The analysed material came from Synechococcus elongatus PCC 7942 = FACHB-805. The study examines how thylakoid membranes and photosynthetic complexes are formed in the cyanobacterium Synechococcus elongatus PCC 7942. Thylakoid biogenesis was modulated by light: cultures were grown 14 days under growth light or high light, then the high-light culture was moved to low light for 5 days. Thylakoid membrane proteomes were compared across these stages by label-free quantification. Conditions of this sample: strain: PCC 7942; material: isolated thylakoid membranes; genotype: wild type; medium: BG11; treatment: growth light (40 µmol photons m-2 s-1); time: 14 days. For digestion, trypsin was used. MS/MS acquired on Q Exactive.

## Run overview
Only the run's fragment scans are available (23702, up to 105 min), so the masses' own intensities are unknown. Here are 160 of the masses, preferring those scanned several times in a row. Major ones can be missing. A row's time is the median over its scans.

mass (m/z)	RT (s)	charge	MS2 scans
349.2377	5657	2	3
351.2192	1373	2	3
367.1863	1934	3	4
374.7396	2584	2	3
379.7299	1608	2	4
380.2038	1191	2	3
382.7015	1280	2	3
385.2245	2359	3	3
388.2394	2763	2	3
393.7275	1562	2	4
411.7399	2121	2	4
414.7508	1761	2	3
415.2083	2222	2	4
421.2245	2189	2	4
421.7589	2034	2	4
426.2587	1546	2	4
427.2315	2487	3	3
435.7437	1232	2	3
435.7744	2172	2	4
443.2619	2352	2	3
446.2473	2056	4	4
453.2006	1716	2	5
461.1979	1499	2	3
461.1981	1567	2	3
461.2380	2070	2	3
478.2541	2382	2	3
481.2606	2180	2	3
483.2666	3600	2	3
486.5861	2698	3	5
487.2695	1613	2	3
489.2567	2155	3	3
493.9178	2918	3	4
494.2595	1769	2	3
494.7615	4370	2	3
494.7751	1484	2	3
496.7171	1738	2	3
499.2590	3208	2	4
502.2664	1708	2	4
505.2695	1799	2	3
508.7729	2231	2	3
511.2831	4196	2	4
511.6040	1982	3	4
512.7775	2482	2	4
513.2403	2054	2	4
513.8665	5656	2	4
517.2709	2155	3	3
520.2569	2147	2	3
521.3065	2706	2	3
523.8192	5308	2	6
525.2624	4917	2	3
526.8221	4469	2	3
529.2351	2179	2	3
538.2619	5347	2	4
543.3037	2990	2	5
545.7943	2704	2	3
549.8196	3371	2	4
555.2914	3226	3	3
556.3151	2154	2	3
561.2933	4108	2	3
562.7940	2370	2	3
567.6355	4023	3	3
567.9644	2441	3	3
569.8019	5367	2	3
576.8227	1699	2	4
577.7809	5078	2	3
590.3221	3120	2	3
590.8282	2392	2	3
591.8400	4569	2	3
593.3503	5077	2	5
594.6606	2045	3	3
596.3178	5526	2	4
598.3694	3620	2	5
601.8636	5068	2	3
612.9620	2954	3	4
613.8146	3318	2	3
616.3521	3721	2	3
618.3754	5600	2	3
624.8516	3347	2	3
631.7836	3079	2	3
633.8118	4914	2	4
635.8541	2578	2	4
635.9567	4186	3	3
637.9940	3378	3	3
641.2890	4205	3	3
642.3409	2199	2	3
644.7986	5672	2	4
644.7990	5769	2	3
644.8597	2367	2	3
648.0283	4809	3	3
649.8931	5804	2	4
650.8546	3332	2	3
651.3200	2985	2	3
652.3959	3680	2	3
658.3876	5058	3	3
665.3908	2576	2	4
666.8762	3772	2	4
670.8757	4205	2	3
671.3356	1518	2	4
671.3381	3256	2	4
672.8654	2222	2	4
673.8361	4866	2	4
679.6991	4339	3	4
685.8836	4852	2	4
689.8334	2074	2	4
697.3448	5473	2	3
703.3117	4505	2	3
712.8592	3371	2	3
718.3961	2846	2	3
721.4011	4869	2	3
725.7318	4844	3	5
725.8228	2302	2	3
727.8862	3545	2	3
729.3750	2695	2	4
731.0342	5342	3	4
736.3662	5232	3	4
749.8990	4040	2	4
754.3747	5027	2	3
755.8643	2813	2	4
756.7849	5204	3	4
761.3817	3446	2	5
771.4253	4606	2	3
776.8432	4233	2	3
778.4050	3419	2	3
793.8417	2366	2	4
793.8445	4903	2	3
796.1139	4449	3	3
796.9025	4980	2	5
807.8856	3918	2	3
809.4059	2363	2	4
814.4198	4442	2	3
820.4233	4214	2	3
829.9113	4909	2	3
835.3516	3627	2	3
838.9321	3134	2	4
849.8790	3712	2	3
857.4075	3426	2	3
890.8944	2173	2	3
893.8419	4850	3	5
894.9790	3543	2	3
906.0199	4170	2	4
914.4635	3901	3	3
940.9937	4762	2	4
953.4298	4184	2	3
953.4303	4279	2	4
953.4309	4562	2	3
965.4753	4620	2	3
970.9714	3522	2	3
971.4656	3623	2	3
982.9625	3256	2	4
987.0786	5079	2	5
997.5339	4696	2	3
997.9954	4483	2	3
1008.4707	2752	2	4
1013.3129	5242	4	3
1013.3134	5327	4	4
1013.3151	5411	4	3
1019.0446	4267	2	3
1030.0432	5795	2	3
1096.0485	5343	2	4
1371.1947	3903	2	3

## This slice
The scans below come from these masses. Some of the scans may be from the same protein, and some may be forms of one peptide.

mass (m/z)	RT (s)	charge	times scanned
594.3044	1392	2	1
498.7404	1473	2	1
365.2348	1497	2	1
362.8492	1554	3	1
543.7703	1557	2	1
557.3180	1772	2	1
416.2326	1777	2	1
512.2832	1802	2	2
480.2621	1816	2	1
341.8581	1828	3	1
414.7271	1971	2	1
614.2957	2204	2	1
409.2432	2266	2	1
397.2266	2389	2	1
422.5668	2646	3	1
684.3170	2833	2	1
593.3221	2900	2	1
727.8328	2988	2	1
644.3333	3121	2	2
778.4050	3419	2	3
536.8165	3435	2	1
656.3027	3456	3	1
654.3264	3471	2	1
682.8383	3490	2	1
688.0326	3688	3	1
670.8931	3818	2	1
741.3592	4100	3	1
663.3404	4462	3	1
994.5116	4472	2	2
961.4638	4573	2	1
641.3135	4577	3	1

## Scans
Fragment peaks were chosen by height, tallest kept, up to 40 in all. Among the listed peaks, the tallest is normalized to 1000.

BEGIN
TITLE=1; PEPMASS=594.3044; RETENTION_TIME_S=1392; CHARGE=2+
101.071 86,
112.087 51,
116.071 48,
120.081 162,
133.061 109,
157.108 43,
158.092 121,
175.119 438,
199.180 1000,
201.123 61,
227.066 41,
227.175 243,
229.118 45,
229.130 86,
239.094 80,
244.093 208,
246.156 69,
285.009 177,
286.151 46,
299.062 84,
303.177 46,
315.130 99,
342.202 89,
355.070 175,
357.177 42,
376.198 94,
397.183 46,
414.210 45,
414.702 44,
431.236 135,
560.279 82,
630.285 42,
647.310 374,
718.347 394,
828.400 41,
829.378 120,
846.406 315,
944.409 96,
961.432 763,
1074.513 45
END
Top hit: LIDQASEQQR - almost certain, 99%
Fragment ions: 199.180 = a2+, 961.432 = y8+, 175.119 = y1+, 718.347 = y6+, 647.310 = y5+, 846.406 = y7+, 227.175 = b2+, 244.093 = internal DQ, 431.236 = y3+, 158.092 = y1-NH3+, 829.378 = y7-NH3+, 315.130 = internal DQA, 944.409 = y8-NH3+, 342.202 = b3+, 101.071 = imm. Q, 560.279 = y4+, 201.123 = internal ID-CO, 112.087 = imm. R-NH3, 286.151 = y2-NH3+, 303.177 = y2+, 414.210 = y3-NH3+, 1074.513 = y9+, 229.118 = internal ID, 414.702 = y7-H2O++, 157.108 = y1-H2O+, 357.177 = internal IDQ, 630.285 = y5-NH3+, 828.400 = y7-H2O+

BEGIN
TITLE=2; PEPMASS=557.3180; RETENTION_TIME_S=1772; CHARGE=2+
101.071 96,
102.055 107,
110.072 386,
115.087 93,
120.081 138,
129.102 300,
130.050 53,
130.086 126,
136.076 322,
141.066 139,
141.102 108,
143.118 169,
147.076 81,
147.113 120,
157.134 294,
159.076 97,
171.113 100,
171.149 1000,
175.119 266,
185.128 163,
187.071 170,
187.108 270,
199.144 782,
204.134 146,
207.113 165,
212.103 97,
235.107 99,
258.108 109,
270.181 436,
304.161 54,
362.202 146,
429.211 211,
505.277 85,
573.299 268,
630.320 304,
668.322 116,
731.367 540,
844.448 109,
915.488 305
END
Top hit: VVAITGPNTGGK - almost certain, 99%
Fragment ions: 171.149 = a2+, 199.144 = b2+, 731.367 = y8+, 270.181 = b3+, 915.488 = y10+, 630.320 = y7+, 129.102 = y1-H2O+, 157.134 = internal AI-CO, 187.108 = y2-NH3+, 573.299 = y6+, 143.118 = internal VA-CO, 185.128 = internal AI, 204.134 = y2+, 362.202 = y4+, 141.066 = internal TG-H2O, 130.086 = y1-NH3+, 147.113 = y1+, 844.448 = y9+, 171.113 = internal VA, 212.103 = internal PN, 159.076 = internal TG

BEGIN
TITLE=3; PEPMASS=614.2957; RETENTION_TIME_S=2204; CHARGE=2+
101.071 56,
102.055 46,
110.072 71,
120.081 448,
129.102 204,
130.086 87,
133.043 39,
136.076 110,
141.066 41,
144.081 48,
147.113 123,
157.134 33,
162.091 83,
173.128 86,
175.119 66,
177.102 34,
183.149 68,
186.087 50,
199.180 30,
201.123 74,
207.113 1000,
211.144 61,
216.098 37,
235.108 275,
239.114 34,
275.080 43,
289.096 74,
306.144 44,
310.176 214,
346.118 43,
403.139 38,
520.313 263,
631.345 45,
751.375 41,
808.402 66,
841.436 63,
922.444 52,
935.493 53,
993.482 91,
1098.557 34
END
Top hit: SFANC[Carbamidomethyl]QPIYK - almost certain, 99%
Fragment ions: 207.113 = a2+, 120.081 = imm. F, 235.108 = b2+, 520.313 = y4+, 310.176 = y2+, 129.102 = y1-H2O+, 147.113 = y1+, 136.076 = imm. Y, 993.482 = y8+, 130.086 = y1-NH3+, 289.096 = internal C[Carbamidomethyl]Q, 183.149 = internal PI-CO, 808.402 = y6+, 211.144 = internal PI, 101.071 = imm. Q, 922.444 = y7+, 186.087 = internal AN, 631.345 = y5-NH3+, 306.144 = b3+, 346.118 = internal ANC[Carbamidomethyl], 275.080 = internal NC[Carbamidomethyl], 133.043 = imm. C(cam), 403.139 = internal NC[Carbamidomethyl]Q

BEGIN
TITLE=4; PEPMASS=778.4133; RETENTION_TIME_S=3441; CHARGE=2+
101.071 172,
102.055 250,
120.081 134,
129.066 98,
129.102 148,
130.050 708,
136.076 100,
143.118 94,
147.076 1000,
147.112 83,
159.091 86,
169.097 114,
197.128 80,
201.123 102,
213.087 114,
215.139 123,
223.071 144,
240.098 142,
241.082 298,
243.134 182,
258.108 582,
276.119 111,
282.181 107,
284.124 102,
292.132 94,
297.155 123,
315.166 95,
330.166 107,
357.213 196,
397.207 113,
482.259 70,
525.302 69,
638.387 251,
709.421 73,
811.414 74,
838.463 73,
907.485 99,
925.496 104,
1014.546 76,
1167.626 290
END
Top hit: KLDPAIAESLELEQ - almost certain, 99%
Fragment ions: 147.076 = y1+, 130.050 = y1-NH3+, 258.108 = y2-H2O+, 1167.626 = b11+, 638.387 = b6+, 102.055 = imm. E, 357.213 = b3+, 243.134 = internal LE, 101.071 = imm. Q, 215.139 = internal LE-CO, 169.097 = internal PA, 213.087 = internal DP, 397.207 = internal LDPA, 276.119 = y2+, 330.166 = internal ESL, 282.181 = internal PAI, 925.496 = b9+, 201.123 = internal SL, 284.124 = internal DPA, 907.485 = b9-H2O+, 129.066 = y1-H2O+, 709.421 = b7+, 838.463 = b8+, 482.259 = internal PAIAE, 525.302 = b5+

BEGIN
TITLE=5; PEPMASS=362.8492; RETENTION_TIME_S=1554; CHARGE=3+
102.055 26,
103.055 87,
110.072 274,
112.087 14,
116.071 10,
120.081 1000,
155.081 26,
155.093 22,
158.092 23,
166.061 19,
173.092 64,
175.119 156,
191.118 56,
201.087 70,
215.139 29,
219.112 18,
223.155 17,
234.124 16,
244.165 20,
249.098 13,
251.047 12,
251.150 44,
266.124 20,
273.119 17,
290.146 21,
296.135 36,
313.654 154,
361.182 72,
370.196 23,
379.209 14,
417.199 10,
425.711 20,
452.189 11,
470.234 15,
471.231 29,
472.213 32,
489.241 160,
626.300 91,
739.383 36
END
Top hit: FAELHQADR - almost certain, 99%
Fragment ions: 120.081 = imm. F, 110.072 = imm. H, 489.241 = y4+, 175.119 = y1+, 313.654 = y5++, 626.300 = y5+, 361.182 = y3+, 201.087 = internal AE, 173.092 = internal AE-CO, 191.118 = a2+, 251.150 = internal LH, 739.383 = y6+, 472.213 = y4-NH3+, 471.231 = y4-H2O+, 102.055 = imm. E, 158.092 = y1-NH3+, 370.196 = y6++, 290.146 = y2+, 425.711 = y7-H2O++, 266.124 = internal HQ, 219.112 = b2+, 223.155 = internal LH-CO, 273.119 = y2-NH3+, 470.234 = y8++, 112.087 = imm. R-NH3, 379.209 = internal LHQ, 452.189 = internal HQAD

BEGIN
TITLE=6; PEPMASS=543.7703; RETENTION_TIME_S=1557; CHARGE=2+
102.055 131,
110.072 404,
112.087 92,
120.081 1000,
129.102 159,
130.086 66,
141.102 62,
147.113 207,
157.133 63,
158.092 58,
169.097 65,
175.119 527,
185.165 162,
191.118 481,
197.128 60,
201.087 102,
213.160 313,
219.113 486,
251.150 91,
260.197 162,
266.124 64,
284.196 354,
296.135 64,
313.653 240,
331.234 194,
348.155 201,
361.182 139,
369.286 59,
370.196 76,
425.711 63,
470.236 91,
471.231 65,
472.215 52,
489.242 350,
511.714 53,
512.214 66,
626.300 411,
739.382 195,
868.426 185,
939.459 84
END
The same neutral mass as scan 5, in a different charge state and at about the same time. Shared peaks include scan 5's y1+, y3+, y4+, y5+, y5++, y6+, y6++ and y8++.
Top hit: FAELHQADR - almost certain, 99%
Fragment ions: 120.081 = imm. F, 175.119 = y1+, 219.113 = b2+, 191.118 = a2+, 626.300 = y5+, 110.072 = imm. H, 489.242 = y4+, 313.653 = y5++, 348.155 = b3+, 739.382 = y6+, 868.426 = y7+, 361.182 = y3+, 102.055 = imm. E, 201.087 = internal AE, 112.087 = imm. R-NH3, 470.236 = y8++, 251.150 = internal LH, 939.459 = y8+, 370.196 = y6++, 471.231 = y4-H2O+, 266.124 = internal HQ, 425.711 = y7-H2O++, 158.092 = y1-NH3+, 472.215 = y4-NH3+

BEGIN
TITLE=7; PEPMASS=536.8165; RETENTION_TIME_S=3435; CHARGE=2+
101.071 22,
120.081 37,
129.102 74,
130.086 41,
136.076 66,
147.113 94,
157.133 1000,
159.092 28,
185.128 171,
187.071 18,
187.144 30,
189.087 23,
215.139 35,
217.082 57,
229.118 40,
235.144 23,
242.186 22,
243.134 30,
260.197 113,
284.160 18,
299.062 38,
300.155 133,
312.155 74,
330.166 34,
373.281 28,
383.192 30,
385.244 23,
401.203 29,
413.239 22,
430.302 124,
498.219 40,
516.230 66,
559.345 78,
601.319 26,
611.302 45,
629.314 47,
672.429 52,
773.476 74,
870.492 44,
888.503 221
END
Top hit: AIDTLEGLLK - almost certain, 99%
Fragment ions: 157.133 = a2+, 888.503 = y8+, 185.128 = b2+, 300.155 = b3+, 430.302 = y4+, 260.197 = y2+, 147.113 = y1+, 559.345 = y5+, 773.476 = y7+, 129.102 = y1-H2O+, 312.155 = internal IDT-H2O, 217.082 = internal DT, 672.429 = y6+, 870.492 = y8-H2O+, 130.086 = y1-NH3+, 229.118 = internal ID, 215.139 = internal TL, 330.166 = internal IDT, 187.144 = internal TL-CO, 243.134 = internal LE, 383.192 = b4-H2O+, 401.203 = b4+, 373.281 = y3+, 189.087 = internal DT-CO, 242.186 = y2-H2O+, 413.239 = internal LEGL, 187.071 = internal EG

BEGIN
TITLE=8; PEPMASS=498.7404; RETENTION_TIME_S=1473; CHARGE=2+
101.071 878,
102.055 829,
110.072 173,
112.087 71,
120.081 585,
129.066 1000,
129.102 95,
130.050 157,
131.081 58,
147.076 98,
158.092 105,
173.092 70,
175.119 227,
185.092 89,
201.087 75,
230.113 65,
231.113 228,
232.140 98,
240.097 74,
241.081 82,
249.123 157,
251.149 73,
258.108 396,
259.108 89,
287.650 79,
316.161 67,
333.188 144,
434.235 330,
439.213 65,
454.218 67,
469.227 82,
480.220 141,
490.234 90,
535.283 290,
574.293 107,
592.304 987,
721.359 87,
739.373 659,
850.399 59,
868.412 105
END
Top hit: GAEFGTTTGR - almost certain, 99%
Fragment ions: 129.066 = b2+, 592.304 = y6+, 101.071 = a2+, 102.055 = imm. E, 739.373 = y7+, 120.081 = imm. F, 258.108 = b3+, 434.235 = y4+, 535.283 = y5+, 175.119 = y1+, 333.188 = y3+, 574.293 = y6-H2O+, 868.412 = y8+, 158.092 = y1-NH3+, 232.140 = y2+, 721.359 = y7-H2O+, 287.650 = y6-H2O++, 201.087 = internal AE, 240.097 = b3-H2O+, 112.087 = imm. R-NH3, 173.092 = internal AE-CO, 316.161 = y3-NH3+, 230.113 = a3+, 850.399 = y8-H2O+

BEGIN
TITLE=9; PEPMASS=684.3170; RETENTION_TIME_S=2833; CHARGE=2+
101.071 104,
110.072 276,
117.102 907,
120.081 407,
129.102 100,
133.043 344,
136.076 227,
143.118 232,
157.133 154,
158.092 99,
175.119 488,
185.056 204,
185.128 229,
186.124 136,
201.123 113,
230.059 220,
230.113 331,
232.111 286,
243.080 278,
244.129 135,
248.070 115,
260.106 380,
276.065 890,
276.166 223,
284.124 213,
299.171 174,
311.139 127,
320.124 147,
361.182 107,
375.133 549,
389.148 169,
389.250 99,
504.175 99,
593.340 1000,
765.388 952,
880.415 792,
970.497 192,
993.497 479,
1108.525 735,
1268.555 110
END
Top hit: VC[Carbamidomethyl]DLDGDGFITR - almost certain, 99%
Fragment ions: 593.340 = y5+, 765.388 = y7+, 276.065 = internal C[Carbamidomethyl]D, 880.415 = y8+, 1108.525 = y10+, 375.133 = b3+, 175.119 = y1+, 993.497 = y9+, 120.081 = imm. F, 260.106 = b2+, 133.043 = imm. C(cam), 232.111 = a2+, 276.166 = y2+, 389.148 = internal C[Carbamidomethyl]DL, 320.124 = internal DGF, 248.070 = internal C[Carbamidomethyl]D-CO, 1268.555 = y11+, 504.175 = internal C[Carbamidomethyl]DLD, 389.250 = y3+, 158.092 = y1-NH3+

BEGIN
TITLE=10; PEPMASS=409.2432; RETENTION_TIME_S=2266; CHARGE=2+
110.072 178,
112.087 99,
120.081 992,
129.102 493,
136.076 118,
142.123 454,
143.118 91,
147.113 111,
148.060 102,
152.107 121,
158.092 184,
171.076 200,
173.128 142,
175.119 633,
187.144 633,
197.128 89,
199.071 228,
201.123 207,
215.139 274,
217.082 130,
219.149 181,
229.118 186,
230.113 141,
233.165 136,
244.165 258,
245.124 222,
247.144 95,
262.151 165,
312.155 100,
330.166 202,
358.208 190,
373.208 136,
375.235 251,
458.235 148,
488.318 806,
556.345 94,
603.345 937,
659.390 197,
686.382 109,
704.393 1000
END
Top hit: ITDLLSR - about even, 60% or LTDLLSR - about even, 40%
I/L variants: identical fragment masses.
Fragment ions (best match): 704.393 = y6+, 603.345 = y5+, 488.318 = y4+, 175.119 = y1+, 187.144 = a2+, 215.139 = b2+, 375.235 = y3+, 199.071 = internal TD-H2O, 245.124 = y2-NH3+, 201.123 = internal LS, 330.166 = b3+, 358.208 = y3-NH3+, 229.118 = internal DL, 158.092 = y1-NH3+, 262.151 = y2+, 173.128 = internal LS-CO, 217.082 = internal TD, 686.382 = y6-H2O+, 312.155 = b3-H2O+, 112.087 = imm. R-NH3, 197.128 = b2-H2O+

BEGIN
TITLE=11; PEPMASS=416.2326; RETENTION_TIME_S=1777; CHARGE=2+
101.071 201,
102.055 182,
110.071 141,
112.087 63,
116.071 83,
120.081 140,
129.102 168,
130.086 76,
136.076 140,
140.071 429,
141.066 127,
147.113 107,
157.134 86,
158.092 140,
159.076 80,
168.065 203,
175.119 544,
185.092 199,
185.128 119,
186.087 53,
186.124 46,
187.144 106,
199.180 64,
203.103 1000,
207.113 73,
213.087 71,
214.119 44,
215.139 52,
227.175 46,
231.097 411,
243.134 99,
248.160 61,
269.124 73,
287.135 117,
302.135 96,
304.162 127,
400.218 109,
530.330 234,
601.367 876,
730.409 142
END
Top hit: TEALLER - almost certain, 99%
Fragment ions: 203.103 = a2+, 601.367 = y5+, 175.119 = y1+, 231.097 = b2+, 530.330 = y4+, 102.055 = imm. E, 730.409 = y6+, 158.092 = y1-NH3+, 304.162 = y2+, 185.128 = internal AL, 287.135 = y2-NH3+, 400.218 = y3-NH3+, 243.134 = internal LE, 302.135 = b3+, 157.134 = internal AL-CO, 213.087 = b2-H2O+, 199.180 = internal LL-CO, 112.087 = imm. R-NH3, 215.139 = internal LE-CO, 227.175 = internal LL

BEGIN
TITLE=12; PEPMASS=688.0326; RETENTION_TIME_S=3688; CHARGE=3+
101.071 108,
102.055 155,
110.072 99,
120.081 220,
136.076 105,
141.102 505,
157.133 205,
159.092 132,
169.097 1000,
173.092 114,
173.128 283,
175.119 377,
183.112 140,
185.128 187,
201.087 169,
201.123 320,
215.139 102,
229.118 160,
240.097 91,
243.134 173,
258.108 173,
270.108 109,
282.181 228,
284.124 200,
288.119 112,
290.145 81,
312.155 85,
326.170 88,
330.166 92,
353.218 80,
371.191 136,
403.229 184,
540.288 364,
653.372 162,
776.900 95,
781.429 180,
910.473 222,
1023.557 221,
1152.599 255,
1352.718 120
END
Top hit: LDPAIAESLELEQIHLDR - almost certain, 99%
Fragment ions: 175.119 = y1+, 540.288 = y4+, 201.123 = a2+, 282.181 = internal PAI, 1023.557 = y8+, 284.124 = internal DPA, 403.229 = y3+, 781.429 = y6+, 653.372 = y5+, 229.118 = b2+, 102.055 = imm. E, 371.191 = internal LEQ, 1352.718 = y11+, 288.119 = internal AES, 270.108 = internal AES-H2O, 101.071 = imm. Q, 110.072 = imm. H, 776.900 = y13++, 330.166 = internal ESL, 326.170 = b3+, 312.155 = internal ESL-H2O, 290.145 = y2+, 353.218 = internal PAIA

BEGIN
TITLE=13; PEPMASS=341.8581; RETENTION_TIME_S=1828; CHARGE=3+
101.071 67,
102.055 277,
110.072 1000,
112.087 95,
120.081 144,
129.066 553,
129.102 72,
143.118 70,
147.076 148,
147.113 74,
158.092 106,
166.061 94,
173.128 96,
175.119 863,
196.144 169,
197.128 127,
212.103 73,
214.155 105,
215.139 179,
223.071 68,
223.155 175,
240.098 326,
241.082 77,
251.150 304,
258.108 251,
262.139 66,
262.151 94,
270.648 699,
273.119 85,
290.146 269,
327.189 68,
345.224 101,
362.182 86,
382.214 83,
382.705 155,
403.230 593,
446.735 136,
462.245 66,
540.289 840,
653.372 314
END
Compared with scan 12, this peptide measures about 1038.52 Da lighter. The peaks in common include that scan's y1+, y2+, y3+, y4+ and y5+.
Top hit: LEQIHLDR - almost certain, 99%
Fragment ions: 110.072 = imm. H, 175.119 = y1+, 540.289 = y4+, 270.648 = y4++, 403.230 = y3+, 240.098 = internal EQ-H2O, 653.372 = y5+, 251.150 = internal IH, 102.055 = imm. E, 290.146 = y2+, 258.108 = internal EQ, 215.139 = a2+, 223.155 = internal IH-CO, 382.705 = y6-NH3++, 446.735 = y7-H2O++, 158.092 = y1-NH3+, 112.087 = imm. R-NH3, 273.119 = y2-NH3+, 382.214 = y6-H2O++, 327.189 = y5++, 101.071 = imm. Q

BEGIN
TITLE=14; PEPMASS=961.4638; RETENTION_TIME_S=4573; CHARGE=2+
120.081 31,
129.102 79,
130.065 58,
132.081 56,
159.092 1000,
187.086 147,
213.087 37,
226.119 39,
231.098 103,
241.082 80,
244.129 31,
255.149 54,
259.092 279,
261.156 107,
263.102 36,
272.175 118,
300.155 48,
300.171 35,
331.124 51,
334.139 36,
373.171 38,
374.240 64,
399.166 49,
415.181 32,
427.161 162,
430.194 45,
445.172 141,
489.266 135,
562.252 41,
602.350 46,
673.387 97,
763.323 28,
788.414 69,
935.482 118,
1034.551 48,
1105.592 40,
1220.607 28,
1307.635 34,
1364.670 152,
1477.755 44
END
Top hit: EEWLGSDAVFDALDLNK - almost certain, 99%
Fragment ions: 159.092 = imm. W, 259.092 = b2+, 427.161 = b3-H2O+, 1364.670 = y13+, 445.172 = b3+, 489.266 = y4+, 272.175 = internal WL-CO, 935.482 = y8+, 261.156 = y2+, 231.098 = a2+, 673.387 = y6+, 241.082 = b2-H2O+, 129.102 = y1-H2O+, 788.414 = y7+, 374.240 = y3+, 331.124 = internal GSDA, 1034.551 = y9+, 300.155 = internal DAL, 602.350 = y5+, 1477.755 = y14+, 1105.592 = y10+, 373.171 = internal LGSD, 334.139 = internal FDA, 263.102 = internal FD, 300.171 = internal WL, 1307.635 = y12+, 415.181 = internal DALD, 120.081 = imm. F, 244.129 = y2-NH3+, 1220.607 = y11+

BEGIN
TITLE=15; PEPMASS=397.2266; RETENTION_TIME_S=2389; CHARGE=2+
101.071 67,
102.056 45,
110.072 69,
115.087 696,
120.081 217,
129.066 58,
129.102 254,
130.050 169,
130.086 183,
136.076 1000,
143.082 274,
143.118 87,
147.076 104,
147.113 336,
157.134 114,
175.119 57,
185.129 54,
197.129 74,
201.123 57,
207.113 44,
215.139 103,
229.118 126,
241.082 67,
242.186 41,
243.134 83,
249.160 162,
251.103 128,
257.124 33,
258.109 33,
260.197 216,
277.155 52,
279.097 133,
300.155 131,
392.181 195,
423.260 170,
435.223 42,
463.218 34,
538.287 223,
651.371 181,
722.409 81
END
Top hit: AALDYLK - almost certain, 99%
Fragment ions: 136.076 = imm. Y, 115.087 = a2+, 147.113 = y1+, 143.082 = b2+, 129.102 = y1-H2O+, 538.287 = y4+, 260.197 = y2+, 392.181 = internal LDY, 130.086 = y1-NH3+, 651.371 = y5+, 423.260 = y3+, 249.160 = internal YL-CO, 279.097 = internal DY, 300.155 = internal ALD, 251.103 = internal DY-CO, 229.118 = internal LD, 157.134 = internal AL-CO, 722.409 = y6+, 201.123 = internal LD-CO, 185.129 = internal AL, 277.155 = internal YL, 242.186 = y2-H2O+, 463.218 = internal ALDY

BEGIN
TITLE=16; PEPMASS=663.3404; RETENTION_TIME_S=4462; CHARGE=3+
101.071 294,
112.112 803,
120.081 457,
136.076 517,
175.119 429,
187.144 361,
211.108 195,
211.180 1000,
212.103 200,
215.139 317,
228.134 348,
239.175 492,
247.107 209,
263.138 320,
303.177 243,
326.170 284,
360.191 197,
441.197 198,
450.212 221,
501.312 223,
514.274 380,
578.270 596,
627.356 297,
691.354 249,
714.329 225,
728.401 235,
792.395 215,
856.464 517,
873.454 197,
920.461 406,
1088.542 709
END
Top hit: LNEEDLLAGLGATLQM[Oxidation]AGR - almost certain, 98%
Fragment ions: 578.270 = y5+, 856.464 = y9-CH4SO+, 175.119 = y1+, 920.461 = y9+, 514.274 = y5-CH4SO+, 228.134 = b2+, 627.356 = y6-CH4SO+, 101.071 = imm. Q, 691.354 = y6+, 303.177 = y3+, 728.401 = y7-CH4SO+, 714.329 = b6+, 450.212 = y4+, 792.395 = y7+, 211.108 = b2-NH3+

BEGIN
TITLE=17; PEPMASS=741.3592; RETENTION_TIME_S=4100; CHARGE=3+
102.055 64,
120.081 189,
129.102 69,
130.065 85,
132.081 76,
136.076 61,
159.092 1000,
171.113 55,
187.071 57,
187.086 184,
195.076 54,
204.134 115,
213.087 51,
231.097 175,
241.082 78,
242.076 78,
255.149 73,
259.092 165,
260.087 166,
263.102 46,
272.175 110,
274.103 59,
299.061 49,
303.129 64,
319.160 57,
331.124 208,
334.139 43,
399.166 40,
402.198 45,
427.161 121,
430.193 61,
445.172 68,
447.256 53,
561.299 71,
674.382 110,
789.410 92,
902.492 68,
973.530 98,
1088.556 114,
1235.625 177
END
Compared with scan 14, this peptide measures about 300.14 Da heavier. Recurring here: scan 14's b2+ and b3+. Shifted by that mass: that scan's y2+ to 561.299 (y5+ here), y3+ to 674.382 (y6+ here), y4+ to 789.410 (y7+ here), y5+ to 902.492 (y8+ here), y6+ to 973.530 (y9+ here).
Top hit: EEWLGSDAVFDALDLNKDGK - almost certain, 99%
Fragment ions: 159.092 = imm. W, 331.124 = internal GSDA, 120.081 = imm. F, 1235.625 = y11+, 231.097 = a2+, 260.087 = internal GSD, 259.092 = b2+, 427.161 = b3-H2O+, 204.134 = y2+, 1088.556 = y10+, 674.382 = y6+, 973.530 = y9+, 789.410 = y7+, 242.076 = internal GSD-H2O, 241.082 = b2-H2O+, 561.299 = y5+, 129.102 = y1-H2O+, 445.172 = b3+, 902.492 = y8+, 102.055 = a1+, 274.103 = internal SDA, 319.160 = y3+, 187.071 = internal DA, 171.113 = internal LG, 447.256 = y4+, 263.102 = internal FD, 334.139 = internal FDA

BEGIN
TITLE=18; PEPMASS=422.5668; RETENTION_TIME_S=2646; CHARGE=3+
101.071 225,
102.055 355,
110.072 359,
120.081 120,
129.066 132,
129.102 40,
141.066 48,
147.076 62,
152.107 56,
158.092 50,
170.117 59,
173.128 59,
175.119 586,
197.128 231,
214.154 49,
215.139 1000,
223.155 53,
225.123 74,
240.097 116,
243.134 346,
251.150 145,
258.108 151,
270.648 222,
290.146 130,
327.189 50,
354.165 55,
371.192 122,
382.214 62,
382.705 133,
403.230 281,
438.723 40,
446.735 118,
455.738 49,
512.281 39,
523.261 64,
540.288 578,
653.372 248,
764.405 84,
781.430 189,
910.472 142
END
Compared with scan 13, this peptide measures about 242.13 Da heavier. The peaks in common include that scan's y1+, y2+, y3+, y4+, y4++, y5+ and y5++.
Top hit: LELEQIHLDR - almost certain, 99%
Fragment ions: 215.139 = a2+, 175.119 = y1+, 540.288 = y4+, 110.072 = imm. H, 102.055 = imm. E, 243.134 = b2+, 403.230 = y3+, 653.372 = y5+, 101.071 = imm. Q, 270.648 = y4++, 781.430 = y6+, 258.108 = internal EQ, 251.150 = internal IH, 910.472 = y7+, 382.705 = y6-NH3++, 290.146 = y2+, 371.192 = internal LEQ, 446.735 = y7-H2O++, 240.097 = internal EQ-H2O, 764.405 = y6-NH3+, 225.123 = b2-H2O+, 523.261 = y4-NH3+, 382.214 = y6-H2O++, 223.155 = internal IH-CO, 158.092 = y1-NH3+, 327.189 = y5++, 455.738 = y7++, 512.281 = y8++

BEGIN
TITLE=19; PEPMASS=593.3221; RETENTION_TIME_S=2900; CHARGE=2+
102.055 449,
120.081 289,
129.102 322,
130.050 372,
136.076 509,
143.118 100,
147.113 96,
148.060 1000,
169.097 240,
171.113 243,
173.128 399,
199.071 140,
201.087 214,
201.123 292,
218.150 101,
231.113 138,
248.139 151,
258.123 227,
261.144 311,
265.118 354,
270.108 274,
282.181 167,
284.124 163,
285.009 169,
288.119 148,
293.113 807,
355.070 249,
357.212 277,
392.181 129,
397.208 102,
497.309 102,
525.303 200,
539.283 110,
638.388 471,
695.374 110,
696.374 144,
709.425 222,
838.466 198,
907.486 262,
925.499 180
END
Compared with scan 4, this peptide measures about 370.18 Da lighter. Recurring here: that scan's b3+, b5+, b6+, b7+, b8+ and b9+.
Top hit: KLDPAIAESLE - almost certain, 99%
Fragment ions: 148.060 = y1+, 638.388 = b6+, 102.055 = imm. E, 130.050 = y1-H2O+, 261.144 = y2+, 357.212 = b3+, 270.108 = internal AES-H2O, 907.486 = b9-H2O+, 709.425 = b7+, 525.303 = b5+, 838.466 = b8+, 925.499 = b9+, 282.181 = internal PAI, 284.124 = internal DPA, 288.119 = internal AES, 497.309 = a5+, 397.208 = internal LDPA

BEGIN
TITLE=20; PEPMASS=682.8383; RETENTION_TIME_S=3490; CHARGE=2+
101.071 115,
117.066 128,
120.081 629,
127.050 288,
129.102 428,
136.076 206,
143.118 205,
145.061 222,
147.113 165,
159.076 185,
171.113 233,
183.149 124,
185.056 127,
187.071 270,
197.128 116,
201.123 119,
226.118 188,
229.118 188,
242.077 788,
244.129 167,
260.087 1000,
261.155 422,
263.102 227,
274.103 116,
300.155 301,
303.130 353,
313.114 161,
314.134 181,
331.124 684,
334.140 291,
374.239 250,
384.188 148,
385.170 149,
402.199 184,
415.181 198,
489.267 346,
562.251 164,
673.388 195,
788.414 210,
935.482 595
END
Compared with scan 14, this peptide measures about 557.25 Da lighter. Shared peaks include that scan's y2+, y3+, y4+, y6+, y7+ and y8+.
Top hit: GSDAVFDALDLNK - almost certain, 99%
Fragment ions: 260.087 = b3+, 242.077 = b3-H2O+, 331.124 = b4+, 120.081 = imm. F, 935.482 = y8+, 129.102 = y1-H2O+, 261.155 = y2+, 303.130 = a4+, 489.267 = y4+, 300.155 = internal DAL, 334.140 = internal FDA, 127.050 = b2-H2O+, 187.071 = internal DA, 374.239 = y3+, 171.113 = internal AV, 263.102 = internal FD, 145.061 = b2+, 788.414 = y7+, 143.118 = internal AV-CO, 415.181 = internal DALD, 673.388 = y6+, 229.118 = internal LD, 159.076 = internal DA-CO, 244.129 = y2-NH3+, 147.113 = y1+, 313.114 = b4-H2O+, 117.066 = a2+, 201.123 = internal LD-CO, 274.103 = internal SDA

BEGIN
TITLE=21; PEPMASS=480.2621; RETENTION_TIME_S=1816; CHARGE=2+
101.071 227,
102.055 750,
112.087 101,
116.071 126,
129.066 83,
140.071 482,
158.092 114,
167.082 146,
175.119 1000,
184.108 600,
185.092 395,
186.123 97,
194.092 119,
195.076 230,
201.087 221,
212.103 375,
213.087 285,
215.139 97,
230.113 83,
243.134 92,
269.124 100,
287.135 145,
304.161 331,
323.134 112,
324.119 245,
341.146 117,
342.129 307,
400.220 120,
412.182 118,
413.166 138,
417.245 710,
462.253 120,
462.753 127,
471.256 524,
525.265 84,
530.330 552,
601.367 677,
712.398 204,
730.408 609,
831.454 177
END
Against scan 11, this peptide measures about 128.06 Da heavier. Shared peaks include scan 11's y1+, y2+, y4+, y5+ and y6+.
Top hit: QTEALLER - almost certain, 99%
Fragment ions: 175.119 = y1+, 102.055 = imm. E, 417.245 = y3+, 601.367 = y5+, 730.408 = y6+, 530.330 = y4+, 471.256 = precursor-H2O++, 212.103 = b2-H2O+, 304.161 = y2+, 342.129 = b3-NH3+, 213.087 = b2-NH3+, 101.071 = a1+, 201.087 = internal EA, 712.398 = y6-H2O+, 831.454 = y7+, 287.135 = y2-NH3+, 413.166 = b4-NH3+, 400.220 = y3-NH3+, 412.182 = b4-H2O+, 341.146 = b3-H2O+, 158.092 = y1-NH3+, 112.087 = imm. R-NH3, 215.139 = internal LE-CO, 243.134 = internal LE, 525.265 = b5-H2O+, 230.113 = b2+

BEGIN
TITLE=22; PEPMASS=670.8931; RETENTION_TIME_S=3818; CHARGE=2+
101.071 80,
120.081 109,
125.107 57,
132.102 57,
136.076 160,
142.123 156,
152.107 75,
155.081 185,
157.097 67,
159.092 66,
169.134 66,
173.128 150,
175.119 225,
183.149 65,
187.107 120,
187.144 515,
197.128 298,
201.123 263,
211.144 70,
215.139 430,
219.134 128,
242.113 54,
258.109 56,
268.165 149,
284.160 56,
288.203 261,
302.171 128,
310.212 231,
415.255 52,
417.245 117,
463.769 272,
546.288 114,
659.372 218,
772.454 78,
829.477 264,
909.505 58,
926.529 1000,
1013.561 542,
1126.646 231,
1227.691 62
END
Top hit: LTISPGLLEELR - almost certain, 99%
Fragment ions: 926.529 = y8+, 1013.561 = y9+, 187.144 = a2+, 215.139 = b2+, 197.128 = b2-H2O+, 463.769 = y8++, 829.477 = y7+, 201.123 = internal IS, 288.203 = y2+, 310.212 = b3-H2O+, 1126.646 = y10+, 175.119 = y1+, 659.372 = y5+, 155.081 = internal PG, 173.128 = internal IS-CO, 268.165 = internal PGL, 302.171 = internal TIS, 417.245 = y3+, 546.288 = y4+, 772.454 = y6+, 1227.691 = y11+, 909.505 = y8-NH3+, 284.160 = internal TIS-H2O, 242.113 = internal SPG, 415.255 = b4+

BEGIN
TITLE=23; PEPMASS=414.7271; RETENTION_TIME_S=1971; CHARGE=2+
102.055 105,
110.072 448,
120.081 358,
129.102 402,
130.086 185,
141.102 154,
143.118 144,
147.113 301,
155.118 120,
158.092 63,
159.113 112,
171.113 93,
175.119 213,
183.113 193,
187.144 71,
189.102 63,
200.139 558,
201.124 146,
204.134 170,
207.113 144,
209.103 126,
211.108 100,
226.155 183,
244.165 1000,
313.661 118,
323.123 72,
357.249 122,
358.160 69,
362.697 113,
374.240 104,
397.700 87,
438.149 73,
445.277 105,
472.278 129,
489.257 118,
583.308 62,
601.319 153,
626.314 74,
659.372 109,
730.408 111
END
Top hit: NLEDLPK - almost certain, 99%
Fragment ions: 244.165 = y2+, 200.139 = a2+, 129.102 = y1-H2O+, 147.113 = y1+, 130.086 = y1-NH3+, 226.155 = y2-H2O+, 601.319 = y5+, 472.278 = y4+, 357.249 = y3+, 102.055 = imm. E, 211.108 = b2-NH3+, 358.160 = internal LED, 583.308 = y5-H2O+

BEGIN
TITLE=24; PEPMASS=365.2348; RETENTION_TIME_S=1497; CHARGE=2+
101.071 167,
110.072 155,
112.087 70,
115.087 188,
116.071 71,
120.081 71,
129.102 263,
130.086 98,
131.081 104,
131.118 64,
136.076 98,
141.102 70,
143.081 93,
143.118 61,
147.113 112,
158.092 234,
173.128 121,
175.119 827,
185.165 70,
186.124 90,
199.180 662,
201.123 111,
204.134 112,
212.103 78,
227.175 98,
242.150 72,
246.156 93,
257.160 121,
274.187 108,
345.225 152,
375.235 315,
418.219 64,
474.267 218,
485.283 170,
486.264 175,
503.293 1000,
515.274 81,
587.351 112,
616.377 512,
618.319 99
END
Top hit: LLASVAR - more likely than not, 70%
Fragment ions: 503.293 = y5+, 175.119 = y1+, 199.180 = a2+, 616.377 = y6+, 158.092 = y1-NH3+, 486.264 = y5-NH3+, 485.283 = y5-H2O+, 345.225 = y3+, 227.175 = b2+, 246.156 = y2+, 112.087 = imm. R-NH3

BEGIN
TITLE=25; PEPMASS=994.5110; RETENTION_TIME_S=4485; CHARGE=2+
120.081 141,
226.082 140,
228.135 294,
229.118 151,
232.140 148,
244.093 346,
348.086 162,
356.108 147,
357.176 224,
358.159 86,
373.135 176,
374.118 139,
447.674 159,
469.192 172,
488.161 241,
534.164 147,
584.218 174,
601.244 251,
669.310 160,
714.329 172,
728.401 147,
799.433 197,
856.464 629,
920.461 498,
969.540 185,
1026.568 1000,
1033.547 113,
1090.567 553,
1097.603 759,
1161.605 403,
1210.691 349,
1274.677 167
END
The same neutral mass as scan 16, in a different charge state and at about the same time. Shared peaks include that scan's b2+, b6+ and y9+.
Top hit: LNEEDLLAGLGATLQM[Oxidation]AGR - almost certain, 99%
Fragment ions: 1026.568 = y11-CH4SO+, 1097.603 = y12-CH4SO+, 856.464 = y9-CH4SO+, 1090.567 = y11+, 920.461 = y9+, 1161.605 = y12+, 1210.691 = y13-CH4SO+, 228.135 = b2+, 601.244 = b5+, 488.161 = internal NEED, 357.176 = b3+, 969.540 = y10-CH4SO+, 373.135 = internal NEE, 584.218 = b5-NH3+, 469.192 = b4-NH3+, 714.329 = b6+, 1274.677 = y13+, 232.140 = y2+, 728.401 = y7-CH4SO+, 356.108 = internal EED-H2O, 374.118 = internal EED, 1033.547 = y10+, 358.159 = internal EDL

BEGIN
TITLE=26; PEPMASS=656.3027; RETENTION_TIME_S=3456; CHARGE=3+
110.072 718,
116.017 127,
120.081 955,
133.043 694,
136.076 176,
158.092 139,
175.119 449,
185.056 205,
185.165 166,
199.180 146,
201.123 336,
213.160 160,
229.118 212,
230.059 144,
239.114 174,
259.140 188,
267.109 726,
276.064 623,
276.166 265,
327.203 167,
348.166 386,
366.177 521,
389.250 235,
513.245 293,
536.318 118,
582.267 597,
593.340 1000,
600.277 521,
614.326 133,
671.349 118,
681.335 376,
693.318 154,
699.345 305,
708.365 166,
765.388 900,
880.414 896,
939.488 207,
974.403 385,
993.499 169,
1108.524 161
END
Against scan 9, the neutral mass is about 599.27 Da heavier. The peaks in common include scan 9's y1+, y2+, y3+, y5+, y7+, y8+, y9+ and y10+. Shifted by that mass: that scan's b3+ to 974.403 (b8+ here).
Top hit: HEVFSVC[Carbamidomethyl]DLDGDGFITR - almost certain, 99%
Fragment ions: 593.340 = y5+, 120.081 = imm. F, 765.388 = y7+, 880.414 = y8+, 267.109 = b2+, 110.072 = imm. H, 133.043 = imm. C(cam), 276.064 = internal C[Carbamidomethyl]D, 582.267 = b5-H2O+, 366.177 = b3+, 600.277 = b5+, 175.119 = y1+, 348.166 = b3-H2O+, 974.403 = b8+, 681.335 = b6-H2O+, 201.123 = internal EV-CO, 699.345 = b6+, 513.245 = b4+, 276.166 = y2+, 389.250 = y3+, 229.118 = internal EV, 259.140 = y2-NH3+, 239.114 = a2+, 993.499 = y9+, 708.365 = y6+, 1108.524 = y10+, 158.092 = y1-NH3+, 671.349 = a6+, 536.318 = y4+

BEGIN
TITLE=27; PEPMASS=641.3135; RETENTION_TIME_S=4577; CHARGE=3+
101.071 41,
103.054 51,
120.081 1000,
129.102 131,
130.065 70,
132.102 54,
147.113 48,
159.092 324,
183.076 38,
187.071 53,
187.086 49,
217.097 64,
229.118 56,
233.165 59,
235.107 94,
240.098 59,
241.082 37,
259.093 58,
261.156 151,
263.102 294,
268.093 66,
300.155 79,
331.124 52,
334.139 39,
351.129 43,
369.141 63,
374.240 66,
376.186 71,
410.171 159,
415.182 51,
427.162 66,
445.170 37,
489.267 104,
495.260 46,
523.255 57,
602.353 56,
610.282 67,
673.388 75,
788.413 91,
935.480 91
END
The same neutral mass as scan 14, in a different charge state and at about the same time. Recurring here: scan 14's b3+, y2+, y3+, y4+, y5+, y6+, y7+ and y8+.
Top hit: EEWLGSDAVFDALDLNK - almost certain, 99%
Fragment ions: 120.081 = imm. F, 159.092 = imm. W, 263.102 = internal FD, 261.156 = y2+, 129.102 = y1-H2O+, 489.267 = y4+, 235.107 = internal FD-CO, 788.413 = y7+, 935.480 = y8+, 300.155 = internal DAL, 673.388 = y6+, 427.162 = b3-H2O+, 374.240 = y3+, 259.093 = b2+, 602.353 = y5+, 229.118 = internal LD, 187.071 = internal DA, 331.124 = internal GSDA, 415.182 = internal DALD, 147.113 = y1+, 334.139 = internal FDA, 241.082 = b2-H2O+, 445.170 = b3+

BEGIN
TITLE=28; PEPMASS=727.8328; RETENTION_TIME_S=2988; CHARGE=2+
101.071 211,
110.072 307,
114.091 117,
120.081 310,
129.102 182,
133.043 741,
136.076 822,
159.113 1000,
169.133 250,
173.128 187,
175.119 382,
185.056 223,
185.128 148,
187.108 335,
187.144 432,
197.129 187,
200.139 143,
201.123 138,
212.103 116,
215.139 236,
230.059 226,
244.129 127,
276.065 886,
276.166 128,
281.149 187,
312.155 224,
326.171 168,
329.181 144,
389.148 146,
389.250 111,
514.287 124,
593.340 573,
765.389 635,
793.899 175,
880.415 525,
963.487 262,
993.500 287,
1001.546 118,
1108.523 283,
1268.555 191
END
Compared with scan 9, the neutral mass is about 87.03 Da heavier. Recurring here: that scan's y2+, y3+, y5+, y7+, y8+, y9+, y10+ and y11+.
Top hit: SVC[Carbamidomethyl]DLDGDGFITR - almost certain, 99%
Fragment ions: 159.113 = a2+, 133.043 = imm. C(cam), 765.389 = y7+, 593.340 = y5+, 880.415 = y8+, 175.119 = y1+, 187.108 = b2+, 120.081 = imm. F, 993.500 = y9+, 1108.523 = y10+, 1268.555 = y11+, 389.148 = internal C[Carbamidomethyl]DL, 276.166 = y2+, 389.250 = y3+

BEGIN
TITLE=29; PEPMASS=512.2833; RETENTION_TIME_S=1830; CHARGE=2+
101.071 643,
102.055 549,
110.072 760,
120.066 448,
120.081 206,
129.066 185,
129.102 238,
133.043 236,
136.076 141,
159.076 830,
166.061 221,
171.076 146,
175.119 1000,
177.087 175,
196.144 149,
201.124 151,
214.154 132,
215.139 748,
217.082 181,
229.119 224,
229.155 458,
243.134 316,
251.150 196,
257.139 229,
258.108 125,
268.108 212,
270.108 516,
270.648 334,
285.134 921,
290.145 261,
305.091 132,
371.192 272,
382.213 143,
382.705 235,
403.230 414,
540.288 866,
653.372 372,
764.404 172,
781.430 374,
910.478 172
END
The same neutral mass as scan 13, at another charge and at about the same time. The peaks in common include scan 13's y1+, y2+, y3+, y4+, y4++ and y5+.
Top hit: LEQIHLDR - almost certain, 99%
Fragment ions: 175.119 = y1+, 540.288 = y4+, 110.072 = imm. H, 215.139 = a2+, 101.071 = imm. Q, 102.055 = imm. E, 403.230 = y3+, 781.430 = y6+, 653.372 = y5+, 270.648 = y4++, 243.134 = b2+, 371.192 = b3+, 290.145 = y2+, 382.705 = y6-NH3++, 229.119 = internal LD, 251.150 = internal IH, 764.404 = y6-NH3+, 910.478 = y7+, 201.124 = internal LD-CO, 382.213 = y6-H2O++, 258.108 = internal EQ

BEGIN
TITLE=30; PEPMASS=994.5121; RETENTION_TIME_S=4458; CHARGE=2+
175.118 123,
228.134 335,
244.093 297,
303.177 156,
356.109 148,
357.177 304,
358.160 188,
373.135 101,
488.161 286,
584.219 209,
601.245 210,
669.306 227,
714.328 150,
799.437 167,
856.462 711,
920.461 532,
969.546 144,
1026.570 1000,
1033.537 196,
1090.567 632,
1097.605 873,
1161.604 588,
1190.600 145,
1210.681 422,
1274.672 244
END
The same precursor as scan 25 and at about the same time. Shared peaks include scan 25's b2+, b3+, b5+, b6+, y9+, y10+, y11+ and y12+.
Top hit: LNEEDLLAGLGATLQM[Oxidation]AGR - almost certain, 99%
Fragment ions: 1026.570 = y11-CH4SO+, 1097.605 = y12-CH4SO+, 856.462 = y9-CH4SO+, 1090.567 = y11+, 1161.604 = y12+, 920.461 = y9+, 1210.681 = y13-CH4SO+, 228.134 = b2+, 357.177 = b3+, 244.093 = internal NE, 488.161 = internal NEED, 601.245 = b5+, 584.219 = b5-NH3+, 1033.537 = y10+, 358.160 = internal EDL, 799.437 = y8-CH4SO+, 303.177 = y3+, 714.328 = b6+, 969.546 = y10-CH4SO+, 175.118 = y1+, 373.135 = internal NEE

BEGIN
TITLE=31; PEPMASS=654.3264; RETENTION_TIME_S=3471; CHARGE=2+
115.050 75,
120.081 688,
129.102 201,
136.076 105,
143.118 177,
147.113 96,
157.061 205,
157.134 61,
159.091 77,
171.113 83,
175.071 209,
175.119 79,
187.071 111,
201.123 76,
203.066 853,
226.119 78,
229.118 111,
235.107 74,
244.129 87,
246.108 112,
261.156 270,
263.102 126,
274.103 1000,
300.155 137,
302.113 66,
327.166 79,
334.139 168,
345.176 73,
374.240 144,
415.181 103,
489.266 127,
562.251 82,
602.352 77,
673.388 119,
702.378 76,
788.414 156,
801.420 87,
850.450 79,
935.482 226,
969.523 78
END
Compared with scan 20, this peptide measures about 57.02 Da lighter. Recurring here: scan 20's y1+, y2+, y3+, y4+, y6+, y7+ and y8+. Moved by the same mass: that scan's b3+ to 203.066 (b2+ here), b4+ to 274.103 (b3+ here).
Top hit: SDAVFDALDLNK - almost certain, 99%
Fragment ions: 274.103 = b3+, 203.066 = b2+, 120.081 = imm. F, 261.156 = y2+, 935.482 = y8+, 175.071 = a2+, 129.102 = y1-H2O+, 143.118 = internal AV-CO, 334.139 = internal FDA, 788.414 = y7+, 374.240 = y3+, 300.155 = internal DAL, 489.266 = y4+, 263.102 = internal FD, 673.388 = y6+, 246.108 = a3+, 187.071 = internal DA, 229.118 = internal LD, 415.181 = internal DALD, 147.113 = y1+, 244.129 = y2-NH3+, 171.113 = internal AV, 602.352 = y5+, 201.123 = internal LD-CO, 235.107 = internal FD-CO

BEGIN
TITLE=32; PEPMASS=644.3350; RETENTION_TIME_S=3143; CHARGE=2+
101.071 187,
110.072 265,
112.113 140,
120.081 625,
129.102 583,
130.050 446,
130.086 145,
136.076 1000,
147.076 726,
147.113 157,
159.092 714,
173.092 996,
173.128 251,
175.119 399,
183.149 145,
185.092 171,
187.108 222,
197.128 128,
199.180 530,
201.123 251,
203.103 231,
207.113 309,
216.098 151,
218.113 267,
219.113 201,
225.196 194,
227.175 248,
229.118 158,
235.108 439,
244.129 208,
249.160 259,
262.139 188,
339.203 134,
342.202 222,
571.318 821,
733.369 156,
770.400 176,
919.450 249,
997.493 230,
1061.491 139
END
Top hit: ILDLM[Oxidation]DPEGLR - about even, 60%
Fragment ions: 571.318 = y5+, 199.180 = a2+, 175.119 = y1+, 227.175 = b2+, 997.493 = y9-CH4SO+, 342.202 = b3+, 1061.491 = y9+

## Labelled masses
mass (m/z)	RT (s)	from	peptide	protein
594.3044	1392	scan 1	LIDQASEQQR	purA
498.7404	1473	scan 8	GAEFGTTTGR	purA
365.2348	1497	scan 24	LLASVAR (uncertain)	-
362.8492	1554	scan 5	FAELHQADR	tal
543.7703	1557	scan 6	FAELHQADR	tal
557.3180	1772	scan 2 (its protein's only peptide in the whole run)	VVAITGPNTGGK	mutS2 (rests on one peptide)
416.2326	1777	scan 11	TEALLER	tal
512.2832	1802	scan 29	LEQIHLDR	tal
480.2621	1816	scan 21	QTEALLER	tal
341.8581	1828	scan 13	LEQIHLDR	tal
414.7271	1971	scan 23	NLEDLPK	purA
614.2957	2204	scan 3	SFANC[Carbamidomethyl]QPIYK	purA
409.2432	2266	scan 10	ITDLLSR (I or L uncertain)	purA
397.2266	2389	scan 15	AALDYLK	purA
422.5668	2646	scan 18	LELEQIHLDR	tal
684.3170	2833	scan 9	VC[Carbamidomethyl]DLDGDGFITR	tal
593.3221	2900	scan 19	KLDPAIAESLE	tal
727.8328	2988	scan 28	SVC[Carbamidomethyl]DLDGDGFITR	tal
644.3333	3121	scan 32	ILDLM[Oxidation]DPEGLR (uncertain)	purA, if the peptide is right
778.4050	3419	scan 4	KLDPAIAESLELEQ	tal
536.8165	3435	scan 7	AIDTLEGLLK	tal
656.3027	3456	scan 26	HEVFSVC[Carbamidomethyl]DLDGDGFITR	tal
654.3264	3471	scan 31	SDAVFDALDLNK	tal
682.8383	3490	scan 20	GSDAVFDALDLNK	tal
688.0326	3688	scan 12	LDPAIAESLELEQIHLDR	tal
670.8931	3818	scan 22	LTISPGLLEELR	tal
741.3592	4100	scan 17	EEWLGSDAVFDALDLNKDGK	tal
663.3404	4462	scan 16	LNEEDLLAGLGATLQM[Oxidation]AGR	tal
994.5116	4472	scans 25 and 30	LNEEDLLAGLGATLQM[Oxidation]AGR	tal
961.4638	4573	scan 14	EEWLGSDAVFDALDLNK	tal
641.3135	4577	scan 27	EEWLGSDAVFDALDLNK	tal

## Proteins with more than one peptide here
- Scans 1, 3, 8, 10, 15 and 23: 6 peptides of Adenylosuccinate synthetase (purA, Q31KI0). These scans cover residues 19-25, 111-120, 293-302, 362-371 and 385-398 of its 444 residues. Scan 32 may belong here too.
- Scans 4, 5, 6, 7, 9, 11, 12, 13, 14, 16, 17, 18, 19, 20, 21, 22, 25, 26, 27, 28, 29, 30 and 31: 18 peptides of Transaldolase (tal, Q5N127). These scans cover residues 246-284, 287-295, 311-320 and 337-392 of its 397 residues.